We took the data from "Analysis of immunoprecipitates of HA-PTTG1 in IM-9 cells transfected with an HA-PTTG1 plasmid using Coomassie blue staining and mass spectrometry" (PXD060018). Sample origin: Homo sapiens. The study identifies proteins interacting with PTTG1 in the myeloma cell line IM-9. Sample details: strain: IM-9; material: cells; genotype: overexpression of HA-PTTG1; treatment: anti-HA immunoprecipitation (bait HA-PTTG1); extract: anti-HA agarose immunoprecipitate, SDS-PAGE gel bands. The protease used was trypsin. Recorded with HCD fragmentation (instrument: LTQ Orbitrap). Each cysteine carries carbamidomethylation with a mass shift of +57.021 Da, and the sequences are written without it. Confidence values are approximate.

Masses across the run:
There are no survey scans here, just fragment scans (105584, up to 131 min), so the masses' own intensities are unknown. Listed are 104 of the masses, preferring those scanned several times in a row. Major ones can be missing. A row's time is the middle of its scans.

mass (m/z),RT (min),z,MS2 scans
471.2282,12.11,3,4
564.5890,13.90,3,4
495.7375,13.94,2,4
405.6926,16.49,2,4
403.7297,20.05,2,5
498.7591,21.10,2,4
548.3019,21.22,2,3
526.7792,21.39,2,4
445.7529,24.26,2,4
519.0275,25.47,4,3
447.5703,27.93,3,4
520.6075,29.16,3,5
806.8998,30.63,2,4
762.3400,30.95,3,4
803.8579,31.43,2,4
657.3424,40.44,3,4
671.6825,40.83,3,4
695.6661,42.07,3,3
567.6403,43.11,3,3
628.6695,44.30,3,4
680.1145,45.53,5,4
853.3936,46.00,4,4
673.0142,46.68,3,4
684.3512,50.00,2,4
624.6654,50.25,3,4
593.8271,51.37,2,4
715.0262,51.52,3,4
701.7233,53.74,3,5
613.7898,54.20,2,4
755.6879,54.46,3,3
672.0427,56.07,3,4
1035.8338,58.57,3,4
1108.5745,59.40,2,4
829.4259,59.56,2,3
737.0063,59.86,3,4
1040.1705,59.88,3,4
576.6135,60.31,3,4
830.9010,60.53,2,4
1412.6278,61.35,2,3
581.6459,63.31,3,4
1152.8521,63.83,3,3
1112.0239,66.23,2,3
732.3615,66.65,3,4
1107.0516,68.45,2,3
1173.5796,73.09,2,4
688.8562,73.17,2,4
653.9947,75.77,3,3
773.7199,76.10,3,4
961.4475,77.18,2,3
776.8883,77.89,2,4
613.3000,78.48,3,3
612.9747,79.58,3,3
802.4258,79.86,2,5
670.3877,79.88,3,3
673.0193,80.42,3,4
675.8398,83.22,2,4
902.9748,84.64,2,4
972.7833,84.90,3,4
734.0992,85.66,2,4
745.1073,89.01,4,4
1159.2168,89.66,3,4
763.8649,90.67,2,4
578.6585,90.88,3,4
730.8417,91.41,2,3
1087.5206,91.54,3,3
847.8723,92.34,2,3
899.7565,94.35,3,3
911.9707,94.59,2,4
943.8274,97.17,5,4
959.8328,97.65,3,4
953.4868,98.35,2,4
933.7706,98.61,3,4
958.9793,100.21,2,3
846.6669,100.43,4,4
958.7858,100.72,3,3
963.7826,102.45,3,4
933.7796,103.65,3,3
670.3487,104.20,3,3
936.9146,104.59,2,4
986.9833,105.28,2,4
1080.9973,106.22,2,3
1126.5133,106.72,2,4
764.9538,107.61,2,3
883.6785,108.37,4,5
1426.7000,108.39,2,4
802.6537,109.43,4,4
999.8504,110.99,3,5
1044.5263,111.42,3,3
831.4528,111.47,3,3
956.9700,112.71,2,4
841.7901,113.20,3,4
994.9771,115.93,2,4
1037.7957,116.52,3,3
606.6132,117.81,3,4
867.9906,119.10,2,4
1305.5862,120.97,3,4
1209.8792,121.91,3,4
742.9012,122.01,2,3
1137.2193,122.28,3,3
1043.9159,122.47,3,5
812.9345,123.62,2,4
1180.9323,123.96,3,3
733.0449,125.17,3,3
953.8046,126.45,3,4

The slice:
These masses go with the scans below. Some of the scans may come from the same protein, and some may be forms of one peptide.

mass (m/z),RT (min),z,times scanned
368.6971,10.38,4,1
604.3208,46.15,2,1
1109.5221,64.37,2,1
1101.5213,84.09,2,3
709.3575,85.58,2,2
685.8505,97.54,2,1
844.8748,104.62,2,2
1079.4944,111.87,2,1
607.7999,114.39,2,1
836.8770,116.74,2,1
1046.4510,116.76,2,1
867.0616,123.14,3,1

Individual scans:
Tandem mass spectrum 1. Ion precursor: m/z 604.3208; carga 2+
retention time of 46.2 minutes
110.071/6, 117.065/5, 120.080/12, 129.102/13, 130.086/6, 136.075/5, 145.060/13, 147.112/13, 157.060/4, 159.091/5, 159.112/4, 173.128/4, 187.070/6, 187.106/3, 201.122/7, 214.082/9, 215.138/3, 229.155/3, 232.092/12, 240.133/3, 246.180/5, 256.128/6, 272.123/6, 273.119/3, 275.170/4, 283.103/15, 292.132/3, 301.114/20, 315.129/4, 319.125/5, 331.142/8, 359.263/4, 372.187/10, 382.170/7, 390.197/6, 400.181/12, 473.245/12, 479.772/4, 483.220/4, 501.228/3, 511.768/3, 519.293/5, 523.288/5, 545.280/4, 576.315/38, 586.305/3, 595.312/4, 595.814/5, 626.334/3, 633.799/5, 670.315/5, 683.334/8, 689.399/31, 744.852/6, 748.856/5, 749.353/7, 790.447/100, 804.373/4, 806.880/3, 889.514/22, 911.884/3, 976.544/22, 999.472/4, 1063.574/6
Interpreted peaks: 117.065 = a2, 129.102 = y1-H2O, 130.086 = y1-NH3, 145.060 = b2, 147.112 = y1, 159.112 = internal-SV-CO, 173.128 = internal-VT-CO, 187.106 = internal-SV, 201.122 = internal-VT, 214.082 = b3-H2O, 215.138 = internal-TL, 229.155 = y2-NH3, 232.092 = b3, 246.180 = y2, 301.114 = b4-H2O, 319.125 = b4, 331.142 = internal-LGC, 359.263 = y3, 400.181 = b5-H2O, 479.772 = y9-H2O++, 501.228 = b6-H2O, 519.293 = y4, 523.288 = y10-H2O++, 576.315 = y5, 595.312 = prec-H2O++, 595.814 = prec-H2O++ 13C, 689.399 = y6, 790.447 = y7, 889.514 = y8, 976.544 = y9, 1063.574 = y10
Candidate sequences:
  SGSSVTLGCLVK: very strong

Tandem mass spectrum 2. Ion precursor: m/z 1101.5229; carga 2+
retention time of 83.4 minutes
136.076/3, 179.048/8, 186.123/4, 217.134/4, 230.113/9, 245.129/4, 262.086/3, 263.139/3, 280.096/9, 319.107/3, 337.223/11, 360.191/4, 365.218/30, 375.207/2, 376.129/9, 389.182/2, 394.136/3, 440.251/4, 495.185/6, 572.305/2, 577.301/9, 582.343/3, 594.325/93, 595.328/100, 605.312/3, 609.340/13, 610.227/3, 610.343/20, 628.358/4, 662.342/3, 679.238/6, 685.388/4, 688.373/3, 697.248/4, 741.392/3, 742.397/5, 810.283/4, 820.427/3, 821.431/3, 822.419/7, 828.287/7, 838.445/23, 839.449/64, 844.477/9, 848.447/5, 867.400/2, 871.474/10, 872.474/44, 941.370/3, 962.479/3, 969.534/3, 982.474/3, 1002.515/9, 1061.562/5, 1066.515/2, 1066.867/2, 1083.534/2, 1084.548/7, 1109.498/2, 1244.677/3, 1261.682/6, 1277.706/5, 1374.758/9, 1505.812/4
Interpreted peaks: 136.076 = immonium Y, 179.048 = y1, 262.086 = y2-H2O, 280.096 = y2, 319.107 = y3-H2O, 376.129 = y4-H2O, 394.136 = y4, 495.185 = y5, 572.305 = b6, 679.238 = y7-H2O, 685.388 = b7, 697.248 = y7, 810.283 = y8-H2O, 828.287 = y8, 848.447 = b8, 941.370 = y9, 962.479 = b9, 1061.562 = b10, 1261.682 = b12, 1374.758 = b13, 1505.812 = b14
Candidate sequences:
  STGKPTLYNVSLIMSDTGGTC: very strong

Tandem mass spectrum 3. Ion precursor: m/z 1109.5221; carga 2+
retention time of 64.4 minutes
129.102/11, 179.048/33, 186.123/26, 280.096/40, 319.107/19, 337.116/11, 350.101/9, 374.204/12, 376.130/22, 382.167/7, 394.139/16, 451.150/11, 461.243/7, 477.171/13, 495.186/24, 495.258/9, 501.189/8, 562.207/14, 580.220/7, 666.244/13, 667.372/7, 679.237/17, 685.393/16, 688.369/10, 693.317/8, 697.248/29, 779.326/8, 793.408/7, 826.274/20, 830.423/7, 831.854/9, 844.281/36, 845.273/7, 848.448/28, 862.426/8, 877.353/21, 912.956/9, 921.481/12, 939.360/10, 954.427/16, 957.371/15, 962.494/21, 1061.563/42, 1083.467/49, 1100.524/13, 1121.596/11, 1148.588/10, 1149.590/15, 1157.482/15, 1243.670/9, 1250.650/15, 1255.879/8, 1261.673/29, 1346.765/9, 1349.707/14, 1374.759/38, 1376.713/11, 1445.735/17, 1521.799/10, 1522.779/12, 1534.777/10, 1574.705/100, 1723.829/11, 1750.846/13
Relative to scan 2, the neutral mass is about 16.00 Da heavier. Recurring here: that scan's b10, b12, b13, y1, y2, y4, y5 and y7. Shifted by that mass: scan 2's b14 to 1521.799, y8 to 844.281, y9 to 957.371.
Interpreted peaks: 179.048 = y1, 186.123 = internal-GK, 280.096 = y2, 319.107 = y3-H2O, 337.116 = y3, 350.101 = internal-M[Oxidation]SD, 374.204 = b4, 376.130 = y4-H2O, 394.139 = y4, 451.150 = internal-M[Oxidation]SDT, 461.243 = internal-SLIM[Oxidation], 477.171 = y5-H2O, 495.186 = y5, 667.372 = b7-H2O, 679.237 = y7-H2O, 685.393 = b7, 688.369 = internal-PTLYNV, 697.248 = y7, 826.274 = y8-H2O, 844.281 = y8, 848.448 = b8, 862.426 = b16++, 912.956 = b17++, 939.360 = y9-H2O, 957.371 = y9, 962.494 = b9, 1061.563 = b10, 1100.524 = prec-H2O++, 1148.588 = b11, 1157.482 = y11, 1243.670 = b12-H2O, 1261.673 = b12, 1346.765 = a13, 1374.759 = b13, 1521.799 = b14
Candidate sequences:
  STGKPTLYNVSLIM[Oxidation]SDTGGTC: very strong

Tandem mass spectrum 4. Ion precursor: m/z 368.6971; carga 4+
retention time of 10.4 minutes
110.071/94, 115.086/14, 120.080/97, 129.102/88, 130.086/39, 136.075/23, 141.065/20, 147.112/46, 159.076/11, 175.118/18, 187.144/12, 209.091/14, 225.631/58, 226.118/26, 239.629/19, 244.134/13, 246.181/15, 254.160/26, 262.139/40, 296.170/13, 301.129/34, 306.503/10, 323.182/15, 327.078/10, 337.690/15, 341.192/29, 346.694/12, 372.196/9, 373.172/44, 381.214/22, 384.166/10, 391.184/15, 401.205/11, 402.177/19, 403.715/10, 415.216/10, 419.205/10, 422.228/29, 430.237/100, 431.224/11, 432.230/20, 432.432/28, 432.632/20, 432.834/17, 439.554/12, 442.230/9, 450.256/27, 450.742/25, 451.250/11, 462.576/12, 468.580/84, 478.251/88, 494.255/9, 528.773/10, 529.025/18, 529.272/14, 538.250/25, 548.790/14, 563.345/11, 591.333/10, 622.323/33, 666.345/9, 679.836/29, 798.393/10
Interpreted peaks: 110.071 = immonium H, 120.080 = immonium F, 129.102 = y1-H2O, 130.086 = y1-NH3, 147.112 = y1, 239.629 = b4++, 254.160 = b2, 262.139 = y2, 296.170 = b5++, 323.182 = b3-H2O, 337.690 = b6-H2O++, 341.192 = b3, 346.694 = b6++, 373.172 = y3-H2O, 391.184 = y3, 403.715 = b7++, 450.256 = a4, 478.251 = b4, 538.250 = y4, 591.333 = b5, 666.345 = y5
Candidate sequences:
  RPSHLTNKFEDK: very strong
From: Protein disulfide-isomerase A3 (PDIA3, P30101)

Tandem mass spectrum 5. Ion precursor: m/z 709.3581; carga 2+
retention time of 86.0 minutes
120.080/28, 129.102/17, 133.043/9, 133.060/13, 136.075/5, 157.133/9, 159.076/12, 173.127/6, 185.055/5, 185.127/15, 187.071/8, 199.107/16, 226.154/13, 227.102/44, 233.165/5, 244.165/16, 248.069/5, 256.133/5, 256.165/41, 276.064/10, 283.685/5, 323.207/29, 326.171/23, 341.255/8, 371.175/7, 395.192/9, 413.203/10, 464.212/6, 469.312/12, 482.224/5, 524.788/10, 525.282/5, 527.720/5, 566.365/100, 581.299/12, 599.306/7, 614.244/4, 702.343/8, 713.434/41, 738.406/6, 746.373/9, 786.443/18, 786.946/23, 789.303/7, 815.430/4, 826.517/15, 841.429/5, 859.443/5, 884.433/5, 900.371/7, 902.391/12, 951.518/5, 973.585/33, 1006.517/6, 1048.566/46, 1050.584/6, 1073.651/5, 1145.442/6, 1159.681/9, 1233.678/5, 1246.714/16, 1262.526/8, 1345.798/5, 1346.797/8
Interpreted peaks: none
Candidate sequences: unidentified

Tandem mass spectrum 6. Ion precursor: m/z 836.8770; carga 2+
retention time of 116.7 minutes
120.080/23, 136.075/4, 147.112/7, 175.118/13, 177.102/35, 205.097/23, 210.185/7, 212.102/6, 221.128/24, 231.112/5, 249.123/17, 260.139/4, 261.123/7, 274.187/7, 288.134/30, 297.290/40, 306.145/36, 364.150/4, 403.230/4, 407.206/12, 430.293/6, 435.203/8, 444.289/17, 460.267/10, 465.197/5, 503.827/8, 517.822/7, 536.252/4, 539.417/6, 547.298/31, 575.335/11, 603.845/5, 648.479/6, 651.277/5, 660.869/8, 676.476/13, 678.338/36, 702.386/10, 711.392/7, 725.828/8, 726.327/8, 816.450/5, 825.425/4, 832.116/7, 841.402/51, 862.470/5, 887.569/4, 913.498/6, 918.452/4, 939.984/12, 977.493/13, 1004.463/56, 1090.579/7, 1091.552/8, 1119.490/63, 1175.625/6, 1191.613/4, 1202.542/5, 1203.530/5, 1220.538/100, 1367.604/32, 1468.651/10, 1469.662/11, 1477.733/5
Interpreted peaks: 120.080 = immonium F, 136.075 = immonium Y, 175.118 = y1, 177.102 = a2, 205.097 = b2, 221.128 = internal-FT-CO, 231.112 = internal-FT-H2O, 249.123 = internal-FT, 274.187 = y2, 288.134 = b3-H2O, 306.145 = b3, 364.150 = internal-FTD, 435.203 = b4-H2O, 460.267 = y3, 465.197 = internal-TFTD, 536.252 = b5-H2O, 547.298 = y4, 651.277 = b6-H2O, 678.338 = y5, 725.828 = y11-H2O++, 726.327 = y11-H2O++ 13C, 841.402 = y6, 1004.463 = y7, 1119.490 = y8, 1220.538 = y9, 1367.604 = y10, 1468.651 = y11, 1469.662 = y11 13C
Candidate sequences:
  GFTFTDYYMSWVR: very strong

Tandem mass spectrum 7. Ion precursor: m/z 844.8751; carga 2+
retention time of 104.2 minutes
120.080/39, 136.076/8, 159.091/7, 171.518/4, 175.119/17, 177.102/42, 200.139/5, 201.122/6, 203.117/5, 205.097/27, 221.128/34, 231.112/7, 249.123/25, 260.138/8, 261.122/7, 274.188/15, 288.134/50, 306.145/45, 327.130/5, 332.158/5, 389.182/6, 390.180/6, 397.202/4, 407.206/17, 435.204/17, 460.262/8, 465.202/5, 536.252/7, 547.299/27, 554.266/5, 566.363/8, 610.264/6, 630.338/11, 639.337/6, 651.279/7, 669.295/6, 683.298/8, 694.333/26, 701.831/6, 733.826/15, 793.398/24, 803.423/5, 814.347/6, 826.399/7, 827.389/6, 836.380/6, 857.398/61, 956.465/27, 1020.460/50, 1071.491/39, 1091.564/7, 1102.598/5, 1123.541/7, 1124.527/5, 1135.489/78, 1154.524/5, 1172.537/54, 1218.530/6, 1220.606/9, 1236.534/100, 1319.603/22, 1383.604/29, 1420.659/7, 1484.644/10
Relative to scan 6, the neutral mass is about 16.00 Da heavier. Shared peaks include scan 6's b2, b3, y1, y2, y3 and y4. Moved by the same mass: that scan's y5 to 694.333, y6 to 857.398, y7 to 1020.460, y8 to 1135.489, y9 to 1236.534.
Interpreted peaks: 120.080 = immonium F, 136.076 = immonium Y, 159.091 = immonium W, 175.119 = y1, 177.102 = a2, 205.097 = b2, 221.128 = internal-FT-CO, 231.112 = internal-FT-H2O, 249.123 = internal-FT, 274.188 = y2, 288.134 = b3-H2O, 306.145 = b3, 435.204 = b4-H2O, 460.262 = y3, 465.202 = internal-TFTD, 536.252 = b5-H2O, 547.299 = y4, 554.266 = b5, 610.264 = y9-NH3++, 630.338 = y5-CH4SO, 651.279 = b6-H2O, 669.295 = b6, 683.298 = y10-H2O++, 694.333 = y5, 733.826 = y11-H2O++, 793.398 = y6-CH4SO, 814.347 = b7-H2O, 857.398 = y6, 956.465 = y7-CH4SO, 1020.460 = y7, 1071.491 = y8-CH4SO, 1135.489 = y8, 1172.537 = y9-CH4SO, 1218.530 = y9-H2O, 1236.534 = y9, 1319.603 = y10-CH4SO, 1383.604 = y10, 1420.659 = y11-CH4SO, 1484.644 = y11
Candidate sequences:
  GFTFTDYYM[Oxidation]SWVR: very strong

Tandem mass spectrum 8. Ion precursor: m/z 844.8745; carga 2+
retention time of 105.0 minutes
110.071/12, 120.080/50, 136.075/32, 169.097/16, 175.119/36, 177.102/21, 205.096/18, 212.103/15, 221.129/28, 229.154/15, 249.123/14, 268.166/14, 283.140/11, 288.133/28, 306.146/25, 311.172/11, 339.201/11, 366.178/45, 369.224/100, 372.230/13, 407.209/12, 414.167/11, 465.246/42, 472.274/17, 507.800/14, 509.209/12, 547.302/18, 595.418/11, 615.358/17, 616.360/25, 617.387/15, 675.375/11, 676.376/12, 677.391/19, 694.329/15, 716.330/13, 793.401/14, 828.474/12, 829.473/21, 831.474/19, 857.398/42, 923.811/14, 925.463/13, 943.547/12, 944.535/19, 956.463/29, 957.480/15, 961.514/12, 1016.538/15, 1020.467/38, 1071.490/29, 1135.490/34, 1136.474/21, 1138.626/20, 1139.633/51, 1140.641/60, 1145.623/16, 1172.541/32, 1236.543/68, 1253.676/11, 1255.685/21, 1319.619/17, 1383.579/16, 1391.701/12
The same precursor as scan 7. The peaks in common include scan 7's y1, y4, y5, y6, y7, y8, y9 and y10.
Interpreted peaks: 120.080 = immonium F, 136.075 = immonium Y, 175.119 = y1, 177.102 = a2, 205.096 = b2, 288.133 = b3-H2O, 306.146 = b3, 547.302 = y4, 694.329 = y5, 793.401 = y6-CH4SO, 857.398 = y6, 956.463 = y7-CH4SO, 1020.467 = y7, 1071.490 = y8-CH4SO, 1135.490 = y8, 1172.541 = y9-CH4SO, 1236.543 = y9, 1383.579 = y10
Candidate sequences:
  GFTFTDYYM[Oxidation]SWVR: very strong

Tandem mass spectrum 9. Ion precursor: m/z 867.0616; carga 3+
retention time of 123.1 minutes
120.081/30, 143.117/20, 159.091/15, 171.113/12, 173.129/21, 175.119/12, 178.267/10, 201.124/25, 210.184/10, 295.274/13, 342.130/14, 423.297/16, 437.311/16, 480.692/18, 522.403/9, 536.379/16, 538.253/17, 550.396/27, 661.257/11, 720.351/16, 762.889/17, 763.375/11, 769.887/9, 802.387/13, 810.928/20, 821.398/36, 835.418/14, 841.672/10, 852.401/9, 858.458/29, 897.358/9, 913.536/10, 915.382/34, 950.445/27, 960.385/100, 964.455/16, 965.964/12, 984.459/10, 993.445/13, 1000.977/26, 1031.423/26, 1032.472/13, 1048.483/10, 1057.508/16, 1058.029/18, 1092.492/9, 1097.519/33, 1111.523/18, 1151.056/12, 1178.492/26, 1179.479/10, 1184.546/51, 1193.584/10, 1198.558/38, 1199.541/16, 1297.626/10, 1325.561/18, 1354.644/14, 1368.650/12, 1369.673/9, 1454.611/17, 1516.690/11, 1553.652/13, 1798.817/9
Interpreted peaks: 120.081 = immonium F, 159.091 = immonium W, 173.129 = a2, 201.124 = b2, 480.692 = y7++, 661.257 = y5, 960.385 = y7, 984.459 = y16++, 1031.423 = y8, 1178.492 = y9, 1325.561 = y10, 1454.611 = y11
Candidate sequences:
  ISDTGSAGLMLVEFFAPW[Oxidation]CGHCK: very weak
  ISDTGSAGLMLVEFFAP[Oxidation]WCGHCK: very weak
From: Protein disulfide-isomerase A3 (PDIA3, P30101), if the peptide is right

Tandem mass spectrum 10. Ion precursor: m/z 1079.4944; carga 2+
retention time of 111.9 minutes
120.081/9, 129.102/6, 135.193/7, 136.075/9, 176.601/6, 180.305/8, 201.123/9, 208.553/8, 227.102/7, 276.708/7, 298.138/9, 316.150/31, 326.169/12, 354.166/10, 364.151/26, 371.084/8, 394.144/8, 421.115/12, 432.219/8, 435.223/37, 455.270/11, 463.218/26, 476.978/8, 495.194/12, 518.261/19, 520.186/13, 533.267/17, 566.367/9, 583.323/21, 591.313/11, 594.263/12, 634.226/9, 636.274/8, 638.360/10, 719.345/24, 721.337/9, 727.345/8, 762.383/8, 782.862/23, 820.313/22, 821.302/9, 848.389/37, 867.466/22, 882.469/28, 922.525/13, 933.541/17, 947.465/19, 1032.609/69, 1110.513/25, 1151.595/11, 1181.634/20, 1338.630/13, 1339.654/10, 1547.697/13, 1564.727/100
Interpreted peaks: 120.081 = immonium F, 129.102 = y1-H2O, 136.075 = immonium Y, 201.123 = b2, 227.102 = internal-PE, 298.138 = b3-H2O, 316.150 = b3, 364.151 = internal-TDF, 394.144 = internal-DFM, 432.219 = y4, 435.223 = a4, 463.218 = b4, 495.194 = internal-TDFM, 533.267 = y5, 594.263 = b5, 719.345 = y6, 782.862 = y13++, 848.389 = y7, 947.465 = y8, 1110.513 = y9, 1338.630 = y11, 1547.697 = y13-NH3, 1564.727 = y13
Candidate sequences:
  VTDFMPEDIYVEWTNNGK: very strong

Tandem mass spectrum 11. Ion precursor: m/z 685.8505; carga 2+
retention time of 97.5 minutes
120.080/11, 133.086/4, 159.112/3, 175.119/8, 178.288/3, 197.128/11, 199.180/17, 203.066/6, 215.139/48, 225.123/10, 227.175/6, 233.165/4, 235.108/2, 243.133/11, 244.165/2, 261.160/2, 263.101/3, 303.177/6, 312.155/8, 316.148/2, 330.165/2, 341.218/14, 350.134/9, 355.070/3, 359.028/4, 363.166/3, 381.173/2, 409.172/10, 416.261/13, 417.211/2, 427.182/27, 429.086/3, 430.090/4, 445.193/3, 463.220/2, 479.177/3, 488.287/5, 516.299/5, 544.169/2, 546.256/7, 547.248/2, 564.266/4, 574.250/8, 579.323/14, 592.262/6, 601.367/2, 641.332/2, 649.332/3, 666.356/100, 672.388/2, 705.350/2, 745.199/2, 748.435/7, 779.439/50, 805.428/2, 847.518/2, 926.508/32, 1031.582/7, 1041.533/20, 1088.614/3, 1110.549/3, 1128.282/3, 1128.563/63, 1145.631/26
Interpreted peaks: 120.080 = immonium F, 175.119 = y1, 203.066 = internal-SD, 215.139 = a2, 225.123 = b2-H2O, 233.165 = internal-FI-CO, 235.108 = internal-DF-CO, 243.133 = b2, 261.160 = internal-FI, 263.101 = internal-DF, 303.177 = y2, 312.155 = b3-H2O, 316.148 = internal-LSD, 330.165 = b3, 350.134 = internal-SDF, 416.261 = y3, 427.182 = b4-H2O, 445.193 = b4, 463.220 = internal-LSDF, 564.266 = a5, 574.250 = b5-H2O, 579.323 = y4, 592.262 = b5, 649.332 = y5-NH3, 666.356 = y5, 705.350 = b6, 779.439 = y6, 926.508 = y7, 1041.533 = y8, 1110.549 = y9-H2O, 1128.563 = y9
Candidate sequences:
  ELSDFISYLQR: very strong
From: Protein disulfide-isomerase A3 (PDIA3, P30101)

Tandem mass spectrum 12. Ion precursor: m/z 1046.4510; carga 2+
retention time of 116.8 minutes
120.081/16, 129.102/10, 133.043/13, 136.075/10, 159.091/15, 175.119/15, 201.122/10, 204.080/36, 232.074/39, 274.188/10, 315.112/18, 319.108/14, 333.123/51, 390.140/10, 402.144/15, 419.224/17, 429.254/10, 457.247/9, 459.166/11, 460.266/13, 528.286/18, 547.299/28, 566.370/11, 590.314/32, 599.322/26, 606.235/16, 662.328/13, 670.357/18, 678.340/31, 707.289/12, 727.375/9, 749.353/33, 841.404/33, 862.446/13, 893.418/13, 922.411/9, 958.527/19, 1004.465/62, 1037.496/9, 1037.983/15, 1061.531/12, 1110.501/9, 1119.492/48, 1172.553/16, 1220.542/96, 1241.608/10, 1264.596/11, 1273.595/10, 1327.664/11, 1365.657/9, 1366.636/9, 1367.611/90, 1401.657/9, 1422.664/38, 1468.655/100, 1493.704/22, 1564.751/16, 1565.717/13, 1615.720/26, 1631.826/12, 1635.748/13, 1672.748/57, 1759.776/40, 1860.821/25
Compared with scan 6, this peptide measures about 419.15 Da heavier. The peaks in common include that scan's y4, y5, y6, y7, y8, y9, y10 and y11.
Interpreted peaks: 120.081 = immonium F, 133.043 = a1, 136.075 = immonium Y, 159.091 = immonium W, 175.119 = y1, 204.080 = a2, 232.074 = b2, 274.188 = y2, 315.112 = b3-H2O, 333.123 = b3, 402.144 = b4-H2O, 459.166 = b5-H2O, 460.266 = y3, 547.299 = y4, 606.235 = b6-H2O, 678.340 = y5, 707.289 = b7-H2O, 841.404 = y6, 922.411 = y15-NH3++, 1004.465 = y7, 1119.492 = y8, 1220.542 = y9, 1367.611 = y10, 1468.655 = y11, 1615.720 = y12, 1672.748 = y13, 1759.776 = y14, 1860.821 = y15
Candidate sequences:
  CATSGFTFTDYYMSWVR: very strong

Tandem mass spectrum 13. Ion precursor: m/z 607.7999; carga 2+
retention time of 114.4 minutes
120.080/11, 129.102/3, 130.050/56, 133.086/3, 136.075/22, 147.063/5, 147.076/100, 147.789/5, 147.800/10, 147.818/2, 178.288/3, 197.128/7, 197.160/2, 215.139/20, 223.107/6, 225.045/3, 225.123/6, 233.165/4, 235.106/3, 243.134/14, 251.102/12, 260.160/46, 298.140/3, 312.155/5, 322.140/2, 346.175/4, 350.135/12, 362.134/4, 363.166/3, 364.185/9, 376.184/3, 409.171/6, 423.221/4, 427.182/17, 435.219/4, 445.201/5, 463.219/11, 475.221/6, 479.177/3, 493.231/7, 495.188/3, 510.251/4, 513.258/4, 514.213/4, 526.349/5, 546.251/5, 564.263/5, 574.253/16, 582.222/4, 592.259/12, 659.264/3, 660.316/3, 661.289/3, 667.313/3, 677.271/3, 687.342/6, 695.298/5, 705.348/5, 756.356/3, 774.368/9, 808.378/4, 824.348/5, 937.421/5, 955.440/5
Compared with scan 11, the neutral mass is about 156.10 Da lighter. The peaks in common include scan 11's b2, b5 and b6. Moved by the same mass: scan 11's y2 to 147.076 (y1 here), y3 to 260.160 (y2 here), y4 to 423.221 (y3 here), y5 to 510.251 (y4 here).
Interpreted peaks: 120.080 = immonium F, 130.050 = y1-NH3, 136.075 = immonium Y, 147.076 = y1, 215.139 = a2, 223.107 = internal-SY-CO, 225.123 = b2-H2O, 243.134 = b2, 251.102 = internal-SY, 260.160 = y2, 312.155 = b3-H2O, 346.175 = internal-ISY-H2O, 350.135 = internal-SDF, 364.185 = internal-ISY, 376.184 = internal-DFI, 423.221 = y3, 427.182 = b4-H2O, 463.219 = internal-LSDF, 493.231 = y4-NH3, 510.251 = y4, 564.263 = a5, 574.253 = b5-H2O, 592.259 = b5, 687.342 = b6-H2O, 705.348 = b6, 774.368 = b7-H2O, 937.421 = b8-H2O, 955.440 = b8
Candidate sequences:
  ELSDFISYLQ: very strong
From: Protein disulfide-isomerase A3 (PDIA3, P30101)

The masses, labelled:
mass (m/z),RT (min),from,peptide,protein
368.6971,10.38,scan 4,RPSHLTNKFEDK,PDIA3
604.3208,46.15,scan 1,SGSSVTLGCLVK,-
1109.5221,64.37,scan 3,STGKPTLYNVSLIM[Oxidation]SDTGGTC,-
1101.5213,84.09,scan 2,STGKPTLYNVSLIMSDTGGTC,-
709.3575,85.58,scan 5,not assigned,-
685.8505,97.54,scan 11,ELSDFISYLQR,PDIA3
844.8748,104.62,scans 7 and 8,GFTFTDYYM[Oxidation]SWVR,-
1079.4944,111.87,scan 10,VTDFMPEDIYVEWTNNGK,-
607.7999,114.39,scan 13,ELSDFISYLQ,PDIA3
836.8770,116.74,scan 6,GFTFTDYYMSWVR,-
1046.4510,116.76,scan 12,CATSGFTFTDYYMSWVR,-
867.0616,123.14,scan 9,ISDTGSAGLMLVEFFAPW[Oxidation]CGHCK (only a guess),"PDIA3, if the peptide is right"

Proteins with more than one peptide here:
- Scans 4, 11 and 13: 3 peptides of Protein disulfide-isomerase A3 (PDIA3, P30101). These scans cover residues 207-218 and 472-482 of its 505 residues. Scan 9 may belong here too.